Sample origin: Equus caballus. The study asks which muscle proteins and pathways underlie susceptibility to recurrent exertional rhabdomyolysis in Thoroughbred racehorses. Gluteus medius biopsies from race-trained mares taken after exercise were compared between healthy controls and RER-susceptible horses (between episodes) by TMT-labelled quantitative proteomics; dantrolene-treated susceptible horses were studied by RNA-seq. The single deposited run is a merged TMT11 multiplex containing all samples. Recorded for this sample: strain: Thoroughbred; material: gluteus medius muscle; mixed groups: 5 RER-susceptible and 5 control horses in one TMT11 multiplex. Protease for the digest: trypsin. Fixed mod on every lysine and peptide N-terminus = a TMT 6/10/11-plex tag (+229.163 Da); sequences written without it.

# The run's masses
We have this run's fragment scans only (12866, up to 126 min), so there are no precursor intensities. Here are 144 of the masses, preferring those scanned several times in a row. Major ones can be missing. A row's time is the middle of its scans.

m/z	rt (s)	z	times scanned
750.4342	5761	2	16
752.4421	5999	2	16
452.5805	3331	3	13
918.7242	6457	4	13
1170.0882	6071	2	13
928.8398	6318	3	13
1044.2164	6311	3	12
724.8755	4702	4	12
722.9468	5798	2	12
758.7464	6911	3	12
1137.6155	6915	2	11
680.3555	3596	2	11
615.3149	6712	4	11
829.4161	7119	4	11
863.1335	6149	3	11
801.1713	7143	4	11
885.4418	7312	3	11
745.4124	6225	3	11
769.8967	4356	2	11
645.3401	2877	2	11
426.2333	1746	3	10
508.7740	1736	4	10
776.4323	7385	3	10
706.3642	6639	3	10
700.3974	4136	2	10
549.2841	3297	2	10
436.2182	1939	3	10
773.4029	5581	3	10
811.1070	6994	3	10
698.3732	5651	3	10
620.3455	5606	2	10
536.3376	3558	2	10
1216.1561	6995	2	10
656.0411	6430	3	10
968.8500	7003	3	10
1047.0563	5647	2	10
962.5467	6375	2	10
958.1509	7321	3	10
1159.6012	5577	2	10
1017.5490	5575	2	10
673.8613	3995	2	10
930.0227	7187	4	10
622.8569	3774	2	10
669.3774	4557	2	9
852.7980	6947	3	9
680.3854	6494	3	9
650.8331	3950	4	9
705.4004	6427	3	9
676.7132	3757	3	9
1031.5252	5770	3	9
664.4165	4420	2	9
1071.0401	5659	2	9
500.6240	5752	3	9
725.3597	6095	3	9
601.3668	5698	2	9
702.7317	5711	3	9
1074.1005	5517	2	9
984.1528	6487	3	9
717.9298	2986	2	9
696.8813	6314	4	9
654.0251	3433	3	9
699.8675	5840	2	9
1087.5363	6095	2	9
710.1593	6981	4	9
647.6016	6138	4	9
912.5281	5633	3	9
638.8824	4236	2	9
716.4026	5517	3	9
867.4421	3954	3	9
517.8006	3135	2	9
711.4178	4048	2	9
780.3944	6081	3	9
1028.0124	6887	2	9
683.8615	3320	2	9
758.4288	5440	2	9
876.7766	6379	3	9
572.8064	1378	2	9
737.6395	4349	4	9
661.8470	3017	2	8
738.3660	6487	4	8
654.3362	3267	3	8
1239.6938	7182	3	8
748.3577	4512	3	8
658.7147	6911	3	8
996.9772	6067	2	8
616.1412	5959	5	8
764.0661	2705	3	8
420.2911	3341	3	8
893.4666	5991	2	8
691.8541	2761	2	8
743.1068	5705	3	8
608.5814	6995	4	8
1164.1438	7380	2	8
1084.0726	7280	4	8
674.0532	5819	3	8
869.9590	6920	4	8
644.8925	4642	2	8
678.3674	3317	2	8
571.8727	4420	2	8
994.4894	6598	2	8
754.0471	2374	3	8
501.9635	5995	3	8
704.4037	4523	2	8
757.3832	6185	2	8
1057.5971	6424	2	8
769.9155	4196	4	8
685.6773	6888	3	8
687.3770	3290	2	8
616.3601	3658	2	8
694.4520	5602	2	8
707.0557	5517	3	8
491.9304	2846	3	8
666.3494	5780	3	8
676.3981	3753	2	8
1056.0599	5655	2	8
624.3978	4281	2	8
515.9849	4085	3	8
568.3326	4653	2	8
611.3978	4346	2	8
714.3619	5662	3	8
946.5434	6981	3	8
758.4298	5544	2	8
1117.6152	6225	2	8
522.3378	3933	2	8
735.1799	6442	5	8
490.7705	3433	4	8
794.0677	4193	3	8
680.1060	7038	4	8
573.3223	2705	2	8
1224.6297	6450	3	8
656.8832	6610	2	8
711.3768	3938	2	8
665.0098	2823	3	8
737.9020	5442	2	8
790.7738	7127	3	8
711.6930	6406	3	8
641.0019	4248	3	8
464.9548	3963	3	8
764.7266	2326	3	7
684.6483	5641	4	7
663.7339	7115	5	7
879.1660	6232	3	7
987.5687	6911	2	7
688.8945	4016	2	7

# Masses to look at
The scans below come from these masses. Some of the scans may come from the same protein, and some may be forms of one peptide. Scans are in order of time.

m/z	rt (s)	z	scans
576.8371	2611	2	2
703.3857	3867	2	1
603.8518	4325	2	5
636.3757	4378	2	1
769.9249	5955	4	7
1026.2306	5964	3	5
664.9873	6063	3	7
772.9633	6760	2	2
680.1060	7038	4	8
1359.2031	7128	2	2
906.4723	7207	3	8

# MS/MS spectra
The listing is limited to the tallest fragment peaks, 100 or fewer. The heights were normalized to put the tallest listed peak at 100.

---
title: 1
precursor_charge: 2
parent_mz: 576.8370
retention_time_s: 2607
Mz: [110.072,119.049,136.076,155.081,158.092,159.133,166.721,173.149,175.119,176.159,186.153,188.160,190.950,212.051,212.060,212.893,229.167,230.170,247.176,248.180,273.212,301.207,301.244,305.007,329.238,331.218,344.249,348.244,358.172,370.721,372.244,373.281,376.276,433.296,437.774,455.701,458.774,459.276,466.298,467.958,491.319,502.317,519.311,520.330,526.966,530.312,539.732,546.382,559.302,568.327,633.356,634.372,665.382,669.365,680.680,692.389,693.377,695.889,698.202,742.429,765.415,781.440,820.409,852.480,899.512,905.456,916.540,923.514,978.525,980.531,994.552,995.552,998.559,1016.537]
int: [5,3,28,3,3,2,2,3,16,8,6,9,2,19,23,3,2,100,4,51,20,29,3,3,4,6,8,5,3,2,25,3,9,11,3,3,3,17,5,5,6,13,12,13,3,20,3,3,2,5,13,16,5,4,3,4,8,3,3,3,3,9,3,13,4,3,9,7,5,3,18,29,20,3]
Annotated peaks:
- 230.170: cleaved tag
- 273.212: a1+
- 301.207: b1+
- 344.249: a2+
- 372.244: b2+
- 376.276: y1+
- 433.296: y2+
- 491.319: a3+
- 502.317: y3-H2O+
- 519.311: b3+
- 520.330: y3+
- 568.327: p-NH3++
- 633.356: b4+
- 634.372: y4+
- 781.440: y5+
- 852.480: y6+
Top hit: AAFNSGK
Assignment confidence: 0.99
From: Glyceraldehyde-3-phosphate dehydrogenase (GAPDH, A0A9L0SCR2)

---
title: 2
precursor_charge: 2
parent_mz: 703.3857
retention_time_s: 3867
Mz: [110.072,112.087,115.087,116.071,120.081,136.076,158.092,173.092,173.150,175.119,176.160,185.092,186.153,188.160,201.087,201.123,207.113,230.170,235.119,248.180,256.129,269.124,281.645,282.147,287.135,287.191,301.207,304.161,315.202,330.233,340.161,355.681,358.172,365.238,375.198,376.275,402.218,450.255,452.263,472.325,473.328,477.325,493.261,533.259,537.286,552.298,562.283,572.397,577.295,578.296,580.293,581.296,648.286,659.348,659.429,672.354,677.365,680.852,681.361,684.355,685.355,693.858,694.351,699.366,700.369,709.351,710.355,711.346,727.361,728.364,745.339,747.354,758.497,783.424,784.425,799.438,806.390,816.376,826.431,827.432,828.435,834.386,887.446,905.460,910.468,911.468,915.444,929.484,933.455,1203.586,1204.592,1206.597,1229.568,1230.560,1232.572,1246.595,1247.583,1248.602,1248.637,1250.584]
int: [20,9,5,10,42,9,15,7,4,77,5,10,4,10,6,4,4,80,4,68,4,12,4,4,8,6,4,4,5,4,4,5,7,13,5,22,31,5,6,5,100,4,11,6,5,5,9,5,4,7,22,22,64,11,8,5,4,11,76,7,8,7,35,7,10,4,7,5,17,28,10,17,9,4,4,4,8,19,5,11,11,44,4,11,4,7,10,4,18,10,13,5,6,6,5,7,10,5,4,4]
Annotated peaks:
- 230.170: cleaved tag
- 287.191: b1+
- 376.275: y1+
- 402.218: b2+
- 473.328: y2+
- 533.259: b3+
- 572.397: y3+
- 648.286: b4+
- 659.429: y4+
- 747.354: b5+
- 758.497: y5+
- 806.390: a6+
- 816.376: b6-H2O+
- 834.386: b6+
- 905.460: a7+
- 915.444: b7-H2O+
- 933.455: b7+
Top hit: GDMDVSVPK
Assignment confidence: 0.99
From: AHNAK nucleoprotein (AHNAK, A0A3Q2HJF2)

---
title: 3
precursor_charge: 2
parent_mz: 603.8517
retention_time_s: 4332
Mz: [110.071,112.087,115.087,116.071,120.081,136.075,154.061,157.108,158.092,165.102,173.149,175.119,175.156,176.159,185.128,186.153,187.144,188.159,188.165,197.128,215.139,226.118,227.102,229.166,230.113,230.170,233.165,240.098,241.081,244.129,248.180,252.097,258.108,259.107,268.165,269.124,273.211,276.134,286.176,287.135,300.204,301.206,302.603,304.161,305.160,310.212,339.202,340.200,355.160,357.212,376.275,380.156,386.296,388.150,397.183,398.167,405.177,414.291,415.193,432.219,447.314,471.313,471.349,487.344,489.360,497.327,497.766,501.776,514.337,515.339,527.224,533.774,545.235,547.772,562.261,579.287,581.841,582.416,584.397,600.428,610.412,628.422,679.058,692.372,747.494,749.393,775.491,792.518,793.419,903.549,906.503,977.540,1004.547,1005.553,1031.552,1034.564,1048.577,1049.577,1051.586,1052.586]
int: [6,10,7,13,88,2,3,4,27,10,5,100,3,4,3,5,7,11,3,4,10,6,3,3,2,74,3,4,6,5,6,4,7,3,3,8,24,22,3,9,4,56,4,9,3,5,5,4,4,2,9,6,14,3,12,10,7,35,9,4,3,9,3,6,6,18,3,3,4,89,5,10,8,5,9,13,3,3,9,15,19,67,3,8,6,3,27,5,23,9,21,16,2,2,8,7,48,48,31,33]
Annotated peaks:
- 112.087: immonium R-NH3
- 120.081: immonium F
- 157.108: y1-H2O+
- 158.092: y1-NH3+
- 175.119: y1+
- 187.144: internal IT-CO
- 197.128: internal IT-H2O
- 215.139: internal IT
- 230.113: internal QE-CO
- 230.170: cleaved tag
- 240.098: internal QE-H2O
- 258.108: internal QE
- 273.211: a1+
- 276.134: internal FQ
- 287.135: y2-NH3+
- 301.206: b1+
- 304.161: y2+
- 386.296: a2+
- 405.177: internal FQE
- 414.291: b2+
- 415.193: y3-NH3+
- 432.219: y3+
- 487.344: a3+
- 497.327: b3-H2O+
- 515.339: b3+
- 562.261: y4-NH3+
- 579.287: y4+
- 600.428: a4+
- 610.412: b4-H2O+
- 628.422: b4+
- 692.372: y5+
- 747.494: a5+
- 775.491: b5+
- 793.419: y6+
- 903.549: b6+
- 906.503: y7+
Top hit: AITIFQER
Assignment confidence: 0.99
From: Glyceraldehyde-3-phosphate dehydrogenase (GAPDH, A0A9L0SCR2)

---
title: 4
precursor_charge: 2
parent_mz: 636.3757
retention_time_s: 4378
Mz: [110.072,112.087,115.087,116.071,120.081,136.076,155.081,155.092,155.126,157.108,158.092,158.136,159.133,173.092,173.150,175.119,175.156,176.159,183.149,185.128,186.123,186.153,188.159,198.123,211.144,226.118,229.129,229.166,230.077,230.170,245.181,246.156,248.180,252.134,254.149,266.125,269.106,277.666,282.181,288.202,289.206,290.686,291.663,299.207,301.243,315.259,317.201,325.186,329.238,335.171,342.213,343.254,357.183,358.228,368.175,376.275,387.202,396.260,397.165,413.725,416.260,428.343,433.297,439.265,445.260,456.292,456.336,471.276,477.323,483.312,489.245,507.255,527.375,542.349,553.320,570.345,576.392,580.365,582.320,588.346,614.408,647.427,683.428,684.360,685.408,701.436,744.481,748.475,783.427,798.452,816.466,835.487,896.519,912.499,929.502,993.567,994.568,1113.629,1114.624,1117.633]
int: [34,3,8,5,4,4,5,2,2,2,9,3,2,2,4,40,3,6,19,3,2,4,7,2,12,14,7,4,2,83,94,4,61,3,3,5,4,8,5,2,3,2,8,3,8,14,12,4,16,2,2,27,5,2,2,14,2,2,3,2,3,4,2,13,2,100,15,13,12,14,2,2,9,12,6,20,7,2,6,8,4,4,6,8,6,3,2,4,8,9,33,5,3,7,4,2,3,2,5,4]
Annotated peaks:
- 112.087: immonium R-NH3
- 157.108: y1-H2O+
- 158.092: y1-NH3+
- 175.119: y1+
- 229.129: y2-NH3+
- 230.170: cleaved tag
- 246.156: y2+
- 282.181: internal PLA
- 315.259: a1+
- 342.213: y3-NH3+
- 343.254: b1+
- 428.343: a2+
- 439.265: y4-NH3+
- 456.292: y4+
- 456.336: b2+
- 527.375: b3+
- 614.408: b4+
- 683.428: b5-H2O+
- 701.436: b5+
- 798.452: b6-H2O+
- 816.466: b6+
- 929.502: y9+
Top hit: LLASSDPLAR
Assignment confidence: 0.99
From: Mannose-6-phosphate isomerase (MPI, A0A9L0S621)
Further peaks fit a co-eluting peptide: SPGVIDNPLVMHQLR (3+, m/z 635.69): y2+ 288.202, y3+ 416.260, b3+ 471.276, y4+ 553.320, b4+ 570.345, y5+ 684.360, y6+ 783.427, b7+ 912.499, y8+ 993.567

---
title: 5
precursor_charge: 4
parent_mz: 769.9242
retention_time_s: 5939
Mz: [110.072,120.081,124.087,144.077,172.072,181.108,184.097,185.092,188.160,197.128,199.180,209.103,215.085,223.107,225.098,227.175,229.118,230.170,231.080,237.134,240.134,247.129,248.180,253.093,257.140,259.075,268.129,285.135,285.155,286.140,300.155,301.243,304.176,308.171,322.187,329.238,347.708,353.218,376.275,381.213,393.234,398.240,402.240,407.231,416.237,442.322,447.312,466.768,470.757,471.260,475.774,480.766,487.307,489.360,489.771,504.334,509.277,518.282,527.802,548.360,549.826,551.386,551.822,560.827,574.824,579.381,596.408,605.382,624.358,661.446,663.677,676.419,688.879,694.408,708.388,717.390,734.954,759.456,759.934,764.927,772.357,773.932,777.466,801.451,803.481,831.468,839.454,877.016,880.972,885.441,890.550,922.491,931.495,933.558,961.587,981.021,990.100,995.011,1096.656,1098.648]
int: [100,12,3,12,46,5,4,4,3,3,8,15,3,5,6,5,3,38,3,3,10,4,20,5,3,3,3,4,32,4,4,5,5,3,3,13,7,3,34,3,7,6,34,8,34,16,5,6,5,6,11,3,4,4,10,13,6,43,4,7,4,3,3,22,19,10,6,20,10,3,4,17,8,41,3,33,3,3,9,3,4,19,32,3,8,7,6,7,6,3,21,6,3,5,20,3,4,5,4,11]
Annotated peaks:
- 110.072: immonium H
- 120.081: immonium F
- 181.108: internal HA-CO
- 209.103: internal HA
- 225.098: internal HD-CO
- 229.118: internal VE
- 230.170: cleaved tag
- 237.134: internal VH
- 253.093: internal HD
- 257.140: internal HF-CO
- 268.129: internal VEG-H2O
- 285.135: internal HF
- 286.140: internal VEG
- 300.155: internal EGL
- 301.243: a1+
- 308.171: internal VHA
- 322.187: internal HAI
- 329.238: b1+
- 347.708: b4++
- 376.275: y1+
- 407.231: b5-H2O++
- 416.237: b5++
- 442.322: b2+
- 480.766: b6-H2O++
- 487.307: y2-NH3+
- 489.771: b6++
- 504.334: y2+
- 509.277: b7-H2O++
- 518.282: b7++
- 549.826: y8++
- 551.386: a3+
- 574.824: b8++
- 579.381: b3+
- 605.382: y3+
- 624.358: b9++
- 676.419: y4+
- 688.879: b10++
- 694.408: b4+
- 708.388: b11-H2O++
- 717.390: b11++
- 759.456: y5-H2O+
- 764.927: b12-H2O++
- 773.932: b12++
- 777.466: y5+
- 831.468: b5+
- 839.454: b13++
- 880.972: b14-H2O++
- 890.550: y6+
- 931.495: b15-H2O++
- 961.587: y7+
- 981.021: b16-H2O++
- 1098.648: y8+
Top hit: VIHDHFGIVEGLMTTVHAITATQK
Assignment confidence: 0.99
From: Glyceraldehyde-3-phosphate dehydrogenase (GAPDH, A0A9L0SCR2)

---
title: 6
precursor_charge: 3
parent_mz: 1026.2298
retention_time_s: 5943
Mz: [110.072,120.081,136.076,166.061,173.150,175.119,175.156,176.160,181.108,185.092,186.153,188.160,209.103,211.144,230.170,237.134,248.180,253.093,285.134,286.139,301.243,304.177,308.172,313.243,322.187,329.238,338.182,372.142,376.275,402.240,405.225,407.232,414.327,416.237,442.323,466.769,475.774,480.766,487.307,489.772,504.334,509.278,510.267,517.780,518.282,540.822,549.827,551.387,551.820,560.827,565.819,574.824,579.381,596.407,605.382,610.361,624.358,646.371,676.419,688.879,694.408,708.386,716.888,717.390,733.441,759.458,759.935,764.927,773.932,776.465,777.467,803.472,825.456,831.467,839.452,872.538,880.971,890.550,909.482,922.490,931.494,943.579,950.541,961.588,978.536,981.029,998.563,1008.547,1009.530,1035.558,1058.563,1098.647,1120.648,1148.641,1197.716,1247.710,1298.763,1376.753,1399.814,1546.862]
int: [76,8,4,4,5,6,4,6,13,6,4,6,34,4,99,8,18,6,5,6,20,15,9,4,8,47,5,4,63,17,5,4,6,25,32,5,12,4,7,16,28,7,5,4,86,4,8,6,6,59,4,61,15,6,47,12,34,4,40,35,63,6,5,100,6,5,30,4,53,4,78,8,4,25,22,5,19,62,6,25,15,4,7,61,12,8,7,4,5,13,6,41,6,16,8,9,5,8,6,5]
Same neutral mass as scan 5, in a different charge state and at about the same time. The peaks in common include that scan's y2+, y3+, y4+, y5+, y6+, y7+, y8+ and y8++.
Annotated peaks:
- 110.072: immonium H
- 120.081: immonium F
- 181.108: internal HA-CO
- 209.103: internal HA
- 230.170: cleaved tag
- 237.134: internal VH
- 253.093: internal HD
- 285.134: internal HF
- 286.139: internal VEG
- 301.243: a1+
- 308.172: internal VHA
- 322.187: internal HAI
- 329.238: b1+
- 338.182: internal TVH
- 376.275: y1+
- 407.232: b5-H2O++
- 414.327: a2+
- 416.237: b5++
- 442.323: b2+
- 480.766: b6-H2O++
- 487.307: y2-NH3+
- 489.772: b6++
- 504.334: y2+
- 509.278: b7-H2O++
- 518.282: b7++
- 540.822: y8-H2O++
- 549.827: y8++
- 551.387: a3+
- 565.819: b8-H2O++
- 574.824: b8++
- 579.381: b3+
- 605.382: y3+
- 624.358: b9++
- 676.419: y4+
- 688.879: b10++
- 694.408: b4+
- 708.386: b11-H2O++
- 717.390: b11++
- 759.458: y5-H2O+
- 764.927: b12-H2O++
- 773.932: b12++
- 777.467: y5+
- 803.472: a5+
- 831.467: b5+
- 839.452: b13++
- 872.538: y6-H2O+
- 880.971: b14-H2O++
- 890.550: y6+
- 931.494: b15-H2O++
- 943.579: y7-H2O+
- 950.541: a6+
- 961.588: y7+
- 978.536: b6+
- 981.029: b16-H2O++
- 1035.558: b7+
- 1058.563: b17++
- 1098.647: y8+
- 1120.648: a8+
- 1148.641: b8+
- 1197.716: y9+
- 1247.710: b9+
- 1298.763: y10+
- 1376.753: b10+
- 1399.814: y11+
- 1546.862: b12+
Top hit: VIHDHFGIVEGLMTTVHAITATQK
Assignment confidence: 0.99
From: Glyceraldehyde-3-phosphate dehydrogenase (GAPDH, A0A9L0SCR2)

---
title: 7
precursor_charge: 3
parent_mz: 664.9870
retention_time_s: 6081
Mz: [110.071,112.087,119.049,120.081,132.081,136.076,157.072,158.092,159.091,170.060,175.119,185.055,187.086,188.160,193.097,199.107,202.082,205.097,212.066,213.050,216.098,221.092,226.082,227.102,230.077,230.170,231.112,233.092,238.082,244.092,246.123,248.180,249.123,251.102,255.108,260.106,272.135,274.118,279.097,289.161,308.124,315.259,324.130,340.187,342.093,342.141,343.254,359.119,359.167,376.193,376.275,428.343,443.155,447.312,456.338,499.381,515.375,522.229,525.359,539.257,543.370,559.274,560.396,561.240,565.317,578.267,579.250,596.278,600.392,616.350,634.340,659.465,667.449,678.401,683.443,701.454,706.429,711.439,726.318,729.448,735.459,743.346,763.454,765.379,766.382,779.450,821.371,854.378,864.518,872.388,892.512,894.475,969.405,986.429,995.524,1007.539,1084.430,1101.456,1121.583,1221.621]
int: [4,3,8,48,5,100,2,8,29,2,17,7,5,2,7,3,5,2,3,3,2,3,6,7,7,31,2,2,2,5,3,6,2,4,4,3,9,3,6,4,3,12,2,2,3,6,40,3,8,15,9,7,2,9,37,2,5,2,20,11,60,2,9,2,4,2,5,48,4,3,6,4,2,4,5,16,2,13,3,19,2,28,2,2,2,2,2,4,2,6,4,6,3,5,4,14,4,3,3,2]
Annotated peaks:
- 112.087: immonium R-NH3
- 120.081: immonium F
- 136.076: immonium Y
- 158.092: y1-NH3+
- 159.091: immonium W
- 175.119: y1+
- 193.097: internal GY-CO
- 202.082: internal SN
- 205.097: internal FG
- 216.098: internal NE-CO
- 221.092: internal GY
- 226.082: internal NE-H2O
- 230.077: internal DN
- 230.170: cleaved tag
- 233.092: internal YS-H2O
- 244.092: internal NE
- 246.123: internal SW-CO
- 251.102: internal YS
- 272.135: y2-NH3+
- 274.118: internal SW
- 279.097: internal YD
- 289.161: y2+
- 308.124: internal GYS
- 315.259: a1+
- 343.254: b1+
- 359.119: internal DNE
- 359.167: y3-NH3+
- 376.193: y3+
- 428.343: a2+
- 456.338: b2+
- 515.375: a3+
- 522.229: y4-NH3+
- 525.359: b3-H2O+
- 539.257: y4+
- 543.370: b3+
- 578.267: y5-H2O+
- 579.250: y5-NH3+
- 596.278: y5+
- 701.454: a4+
- 711.439: b4-H2O+
- 726.318: y6-NH3+
- 729.448: b4+
- 743.346: y6+
- 854.378: y7-H2O+
- 864.518: a5+
- 872.388: y7+
- 892.512: b5+
- 969.405: y8-NH3+
- 986.429: y8+
- 1007.539: b6+
- 1084.430: y9-NH3+
- 1101.456: y9+
- 1121.583: b7+
Top hit: LISWYDNEFGYSNR
Assignment confidence: 0.99
From: Glyceraldehyde-3-phosphate dehydrogenase (GAPDH, A0A9L0SCR2)
Further peaks fit a co-eluting peptide: FTSITDTPEIVLAK (3+, m/z 665.05): y1+ 376.275, y2+ 447.312, y3+ 560.396, b3+ 565.317, y4+ 659.465, b4+ 678.401, b5+ 779.450, b6+ 894.475, b7+ 995.524, b9+ 1221.621

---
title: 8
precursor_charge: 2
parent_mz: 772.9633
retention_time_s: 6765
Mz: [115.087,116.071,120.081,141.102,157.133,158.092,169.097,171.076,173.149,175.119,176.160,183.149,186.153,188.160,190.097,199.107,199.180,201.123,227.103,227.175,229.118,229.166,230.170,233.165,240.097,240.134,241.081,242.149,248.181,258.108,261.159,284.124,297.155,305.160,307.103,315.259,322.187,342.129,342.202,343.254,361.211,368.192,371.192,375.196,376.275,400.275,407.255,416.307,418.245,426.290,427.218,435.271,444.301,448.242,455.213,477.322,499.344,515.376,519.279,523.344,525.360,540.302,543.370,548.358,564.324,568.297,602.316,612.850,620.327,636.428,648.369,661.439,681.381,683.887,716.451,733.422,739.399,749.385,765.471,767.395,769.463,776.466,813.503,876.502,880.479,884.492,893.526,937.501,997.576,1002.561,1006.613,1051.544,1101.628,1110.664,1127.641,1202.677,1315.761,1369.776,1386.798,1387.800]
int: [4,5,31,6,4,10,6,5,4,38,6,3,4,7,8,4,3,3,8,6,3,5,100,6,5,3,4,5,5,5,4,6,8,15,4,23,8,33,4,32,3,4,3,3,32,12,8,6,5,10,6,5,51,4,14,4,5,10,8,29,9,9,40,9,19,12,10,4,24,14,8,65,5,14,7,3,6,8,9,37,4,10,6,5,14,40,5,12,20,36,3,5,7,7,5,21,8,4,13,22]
Annotated peaks:
- 120.081: immonium F
- 158.092: y1-NH3+
- 175.119: y1+
- 199.107: internal PE-CO
- 199.180: internal LL-CO
- 201.123: internal TV
- 227.103: internal PE
- 227.175: internal LL
- 229.118: internal DL
- 230.170: cleaved tag
- 233.165: internal IF-CO
- 261.159: internal IF
- 305.160: y2-NH3+
- 315.259: a1+
- 322.187: y2+
- 342.129: internal PED
- 342.202: internal DLL
- 343.254: b1+
- 416.307: a2+
- 418.245: y3-NH3+
- 426.290: b2-H2O+
- 427.218: internal TVPE
- 435.271: y3+
- 444.301: b2+
- 455.213: internal PEDL
- 515.376: a3+
- 525.360: b3-H2O+
- 543.370: b3+
- 548.358: y4+
- 568.297: internal PEDLL
- 661.439: y5+
- 681.381: internal PEDLLI
- 769.463: b5+
- 776.466: y6+
- 884.492: b6+
- 997.576: b7+
- 1002.561: y8+
- 1101.628: y9+
- 1110.664: b8+
- 1202.677: y10+
Top hit: LTVPEDLLIFR
Assignment confidence: 0.99
From: Mannose-6-phosphate isomerase (MPI, A0A9L0S621)
Further peaks fit a co-eluting peptide: MSATFIGNSTAIQELFK (3+, m/z 772.76): y1+ 376.275, b2+ 448.242, b3+ 519.279, y2+ 523.344, b4+ 620.327, y3+ 636.428, y4+ 765.471, b5+ 767.395, b6+ 880.479, y5+ 893.526, b7+ 937.501, y6+ 1006.613, b8+ 1051.544

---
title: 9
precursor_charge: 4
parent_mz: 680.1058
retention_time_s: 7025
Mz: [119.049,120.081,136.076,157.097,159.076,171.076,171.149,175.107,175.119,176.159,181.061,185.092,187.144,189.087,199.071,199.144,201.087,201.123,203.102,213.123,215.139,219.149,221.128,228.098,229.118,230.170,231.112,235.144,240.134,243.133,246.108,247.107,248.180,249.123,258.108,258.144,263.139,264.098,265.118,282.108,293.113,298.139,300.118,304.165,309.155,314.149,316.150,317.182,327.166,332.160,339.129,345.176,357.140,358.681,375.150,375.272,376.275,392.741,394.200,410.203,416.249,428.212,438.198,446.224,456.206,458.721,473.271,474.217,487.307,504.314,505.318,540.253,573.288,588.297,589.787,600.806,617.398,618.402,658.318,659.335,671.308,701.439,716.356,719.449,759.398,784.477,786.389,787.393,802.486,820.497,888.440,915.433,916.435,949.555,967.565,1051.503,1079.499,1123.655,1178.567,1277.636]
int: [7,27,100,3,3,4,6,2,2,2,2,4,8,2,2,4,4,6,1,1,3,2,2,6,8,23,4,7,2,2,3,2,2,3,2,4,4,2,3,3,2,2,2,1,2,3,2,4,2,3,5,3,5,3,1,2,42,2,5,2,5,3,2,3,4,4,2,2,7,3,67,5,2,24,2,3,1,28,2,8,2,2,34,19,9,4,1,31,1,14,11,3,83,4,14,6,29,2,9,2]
Annotated peaks:
- 120.081: immonium F
- 136.076: immonium Y
- 157.097: internal GV
- 159.076: internal TG
- 171.076: internal ST-H2O
- 171.149: internal VV-CO
- 175.107: internal TT-CO
- 185.092: internal TT-H2O
- 187.144: internal TL-CO
- 189.087: internal ST
- 199.144: internal VV
- 201.087: internal AE
- 201.123: internal VE-CO
- 203.102: internal TT
- 215.139: internal TL
- 221.128: internal FT-CO
- 228.098: internal STG-H2O
- 229.118: internal VE
- 230.170: cleaved tag
- 231.112: internal FT-H2O
- 235.144: internal YV-CO
- 240.134: internal TGV-H2O
- 243.133: internal LE
- 246.108: internal STG
- 249.123: internal FT
- 258.108: internal GAE
- 258.144: internal TGV
- 263.139: internal YV
- 265.118: internal EY-CO
- 293.113: internal EY
- 298.139: internal VES-H2O
- 304.165: internal GVF
- 316.150: internal VES
- 345.176: internal STGV
- 375.150: internal ESTG
- 376.275: y1+
- 416.249: b1+
- 473.271: b2+
- 487.307: y2-H2O+
- 505.318: y2+
- 588.297: b3+
- 618.402: y3+
- 659.335: b4+
- 701.439: y4-H2O+
- 716.356: b5+
- 719.449: y4+
- 759.398: a6+
- 787.393: b6+
- 802.486: y5-H2O+
- 820.497: y5+
- 888.440: a7+
- 916.435: b7+
- 949.555: y6-H2O+
- 967.565: y6+
- 1051.503: a8+
- 1079.499: b8+
- 1123.655: y8+
- 1178.567: b9+
- 1277.636: b10+
Top hit: WGDAGAEYVVESTGVFTTLEK
Assignment confidence: 0.99
From: Glyceraldehyde-3-phosphate dehydrogenase (GAPDH, A0A9L0SCR2)

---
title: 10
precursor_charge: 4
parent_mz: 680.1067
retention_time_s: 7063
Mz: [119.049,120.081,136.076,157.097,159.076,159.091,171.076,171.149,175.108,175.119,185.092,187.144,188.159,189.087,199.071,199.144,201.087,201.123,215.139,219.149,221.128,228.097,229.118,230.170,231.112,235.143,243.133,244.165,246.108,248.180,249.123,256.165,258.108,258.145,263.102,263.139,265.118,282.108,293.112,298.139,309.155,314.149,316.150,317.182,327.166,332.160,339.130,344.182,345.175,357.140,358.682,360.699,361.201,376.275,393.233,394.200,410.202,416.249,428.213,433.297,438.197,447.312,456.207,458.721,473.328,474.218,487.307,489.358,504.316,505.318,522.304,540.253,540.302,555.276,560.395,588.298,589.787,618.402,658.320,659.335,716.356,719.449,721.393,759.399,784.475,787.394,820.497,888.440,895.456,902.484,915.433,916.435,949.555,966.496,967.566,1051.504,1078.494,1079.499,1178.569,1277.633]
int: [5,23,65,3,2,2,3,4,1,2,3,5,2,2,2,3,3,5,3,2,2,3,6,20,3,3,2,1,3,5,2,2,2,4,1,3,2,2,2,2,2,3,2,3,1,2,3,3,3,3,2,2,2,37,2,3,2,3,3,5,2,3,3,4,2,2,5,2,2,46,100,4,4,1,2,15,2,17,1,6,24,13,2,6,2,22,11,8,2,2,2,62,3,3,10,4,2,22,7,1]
Same precursor as scan 9. Recurring here: scan 9's b9+, b10+, y1+, y2+, y3+, y4+, y5+ and y6+.
Annotated peaks:
- 120.081: immonium F
- 136.076: immonium Y
- 157.097: internal GV
- 159.076: internal TG
- 159.091: immonium W
- 171.076: internal ST-H2O
- 171.149: internal VV-CO
- 187.144: internal TL-CO
- 189.087: internal ST
- 199.144: internal VV
- 201.087: internal AE
- 201.123: internal VE-CO
- 215.139: internal TL
- 221.128: internal FT-CO
- 228.097: internal STG-H2O
- 229.118: internal VE
- 230.170: cleaved tag
- 231.112: internal FT-H2O
- 235.143: internal YV-CO
- 243.133: internal LE
- 246.108: internal STG
- 249.123: internal FT
- 258.108: internal GAE
- 258.145: internal TGV
- 263.139: internal YV
- 265.118: internal EY-CO
- 293.112: internal EY
- 298.139: internal VES-H2O
- 316.150: internal VES
- 344.182: internal TLE
- 345.175: internal STGV
- 376.275: y1+
- 416.249: b1+
- 487.307: y2-H2O+
- 505.318: y2+
- 588.298: b3+
- 618.402: y3+
- 659.335: b4+
- 716.356: b5+
- 719.449: y4+
- 759.399: a6+
- 787.394: b6+
- 820.497: y5+
- 888.440: a7+
- 916.435: b7+
- 949.555: y6-H2O+
- 967.566: y6+
- 1051.504: a8+
- 1079.499: b8+
- 1178.569: b9+
- 1277.633: b10+
Top hit: WGDAGAEYVVESTGVFTTLEK
Assignment confidence: 0.99
From: Glyceraldehyde-3-phosphate dehydrogenase (GAPDH, A0A9L0SCR2)

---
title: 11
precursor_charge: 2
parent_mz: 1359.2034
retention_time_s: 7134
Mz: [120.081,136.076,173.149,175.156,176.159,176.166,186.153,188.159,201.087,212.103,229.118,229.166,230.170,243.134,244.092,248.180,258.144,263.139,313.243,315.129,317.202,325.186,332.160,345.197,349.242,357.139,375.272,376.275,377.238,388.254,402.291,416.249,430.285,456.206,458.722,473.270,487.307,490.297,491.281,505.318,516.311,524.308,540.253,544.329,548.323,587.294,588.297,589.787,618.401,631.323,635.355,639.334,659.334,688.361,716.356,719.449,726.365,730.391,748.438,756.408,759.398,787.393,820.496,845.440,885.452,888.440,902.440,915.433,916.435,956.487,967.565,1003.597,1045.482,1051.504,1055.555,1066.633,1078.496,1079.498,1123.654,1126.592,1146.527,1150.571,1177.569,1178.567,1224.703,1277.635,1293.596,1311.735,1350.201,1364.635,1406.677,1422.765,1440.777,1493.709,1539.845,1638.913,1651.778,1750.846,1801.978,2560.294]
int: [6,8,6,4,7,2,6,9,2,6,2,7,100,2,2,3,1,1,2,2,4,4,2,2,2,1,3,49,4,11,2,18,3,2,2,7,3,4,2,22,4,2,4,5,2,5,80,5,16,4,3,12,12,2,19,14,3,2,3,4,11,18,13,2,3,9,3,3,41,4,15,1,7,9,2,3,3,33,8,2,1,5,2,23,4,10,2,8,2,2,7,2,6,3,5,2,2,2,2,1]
The same neutral mass as scan 9, at another charge, but 2 min later. The peaks in common include that scan's b10+, y1+, y2+, y3+, y4+, y5+, y6+ and y8+.
Annotated peaks:
- 120.081: immonium F
- 136.076: immonium Y
- 201.087: internal AE
- 229.118: internal VE
- 230.170: cleaved tag
- 243.134: internal LE
- 244.092: internal GDA
- 258.144: internal TGV
- 263.139: internal YV
- 315.129: internal DAGA
- 376.275: y1+
- 388.254: a1+
- 416.249: b1+
- 473.270: b2+
- 487.307: y2-H2O+
- 505.318: y2+
- 588.297: b3+
- 618.401: y3+
- 659.334: b4+
- 688.361: a5+
- 716.356: b5+
- 719.449: y4+
- 759.398: a6+
- 787.393: b6+
- 820.496: y5+
- 888.440: a7+
- 916.435: b7+
- 967.565: y6+
- 1051.504: a8+
- 1066.633: y7+
- 1079.498: b8+
- 1123.654: y8+
- 1150.571: a9+
- 1178.567: b9+
- 1224.703: y9+
- 1277.635: b10+
- 1311.735: y10+
- 1350.201: p-H2O++
- 1406.677: b11+
- 1422.765: y11-H2O+
- 1440.777: y11+
- 1493.709: b12+
- 1539.845: y12+
- 1638.913: y13+
- 1651.778: b14+
- 1750.846: b15+
- 1801.978: y14+
Top hit: WGDAGAEYVVESTGVFTTLEK
Assignment confidence: 0.99
From: Glyceraldehyde-3-phosphate dehydrogenase (GAPDH, A0A9L0SCR2)

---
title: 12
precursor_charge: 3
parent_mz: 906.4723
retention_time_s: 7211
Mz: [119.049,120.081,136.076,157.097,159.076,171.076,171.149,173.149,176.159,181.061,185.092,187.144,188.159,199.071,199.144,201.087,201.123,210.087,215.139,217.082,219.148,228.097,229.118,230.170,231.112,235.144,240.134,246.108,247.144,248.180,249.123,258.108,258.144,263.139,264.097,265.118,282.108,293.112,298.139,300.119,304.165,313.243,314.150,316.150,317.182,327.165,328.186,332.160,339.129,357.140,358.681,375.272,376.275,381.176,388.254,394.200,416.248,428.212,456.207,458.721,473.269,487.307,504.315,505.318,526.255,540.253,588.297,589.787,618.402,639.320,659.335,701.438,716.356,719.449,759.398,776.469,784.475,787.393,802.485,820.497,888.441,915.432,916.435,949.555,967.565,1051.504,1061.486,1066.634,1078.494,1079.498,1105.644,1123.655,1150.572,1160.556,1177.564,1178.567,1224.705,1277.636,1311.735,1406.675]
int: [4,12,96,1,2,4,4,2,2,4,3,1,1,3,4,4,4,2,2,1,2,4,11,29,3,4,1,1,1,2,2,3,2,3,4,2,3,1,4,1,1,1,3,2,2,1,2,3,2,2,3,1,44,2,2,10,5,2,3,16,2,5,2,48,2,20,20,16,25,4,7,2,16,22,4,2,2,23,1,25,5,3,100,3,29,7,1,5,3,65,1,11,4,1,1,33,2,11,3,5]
Same neutral mass as scan 9, at another charge, but 3 min later. Recurring here: that scan's b10+, y1+, y2+, y3+, y4+, y5+, y6+ and y8+.
Annotated peaks:
- 120.081: immonium F
- 136.076: immonium Y
- 157.097: internal GV
- 159.076: internal TG
- 171.149: internal VV-CO
- 187.144: internal TL-CO
- 199.071: internal ES-H2O
- 199.144: internal VV
- 201.087: internal AE
- 201.123: internal VE-CO
- 215.139: internal TL
- 217.082: internal ES
- 219.148: internal VF-CO
- 228.097: internal STG-H2O
- 229.118: internal VE
- 230.170: cleaved tag
- 231.112: internal FT-H2O
- 235.144: internal YV-CO
- 240.134: internal TGV-H2O
- 246.108: internal STG
- 247.144: internal VF
- 249.123: internal FT
- 258.108: internal GAE
- 258.144: internal TGV
- 263.139: internal YV
- 265.118: internal EY-CO
- 293.112: internal EY
- 298.139: internal VES-H2O
- 304.165: internal GVF
- 316.150: internal VES
- 328.186: internal VVE
- 376.275: y1+
- 388.254: a1+
- 416.248: b1+
- 473.269: b2+
- 487.307: y2-H2O+
- 505.318: y2+
- 588.297: b3+
- 618.402: y3+
- 659.335: b4+
- 701.438: y4-H2O+
- 716.356: b5+
- 719.449: y4+
- 759.398: a6+
- 787.393: b6+
- 802.485: y5-H2O+
- 820.497: y5+
- 888.441: a7+
- 916.435: b7+
- 949.555: y6-H2O+
- 967.565: y6+
- 1051.504: a8+
- 1061.486: b8-H2O+
- 1066.634: y7+
- 1079.498: b8+
- 1105.644: y8-H2O+
- 1123.655: y8+
- 1150.572: a9+
- 1160.556: b9-H2O+
- 1178.567: b9+
- 1224.705: y9+
- 1277.636: b10+
- 1311.735: y10+
- 1406.675: b11+
Top hit: WGDAGAEYVVESTGVFTTLEK
Assignment confidence: 0.99
From: Glyceraldehyde-3-phosphate dehydrogenase (GAPDH, A0A9L0SCR2)

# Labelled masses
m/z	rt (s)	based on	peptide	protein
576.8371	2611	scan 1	AAFNSGK	GAPDH
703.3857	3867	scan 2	GDMDVSVPK	AHNAK
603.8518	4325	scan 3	AITIFQER	GAPDH
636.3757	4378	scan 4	LLASSDPLAR	MPI
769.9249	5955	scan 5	VIHDHFGIVEGLMTTVHAITATQK	GAPDH
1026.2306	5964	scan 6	VIHDHFGIVEGLMTTVHAITATQK	GAPDH
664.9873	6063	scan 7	LISWYDNEFGYSNR	GAPDH
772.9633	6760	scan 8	LTVPEDLLIFR	MPI
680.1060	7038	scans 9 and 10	WGDAGAEYVVESTGVFTTLEK	GAPDH
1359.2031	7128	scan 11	WGDAGAEYVVESTGVFTTLEK	GAPDH
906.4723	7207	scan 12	WGDAGAEYVVESTGVFTTLEK	GAPDH

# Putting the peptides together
- Scans 1, 3, 5, 6, 7, 9, 10, 11 and 12: 5 peptides of Glyceraldehyde-3-phosphate dehydrogenase (GAPDH, A0A9L0SCR2). These scans cover residues 33-39, 85-92, 99-119, 175-198 and 322-335 of its 347 residues.
- Scans 4 and 8: 2 peptides of Mannose-6-phosphate isomerase (MPI, A0A9L0S621). These scans cover residues 74-83 and 452-462 of its 467 residues.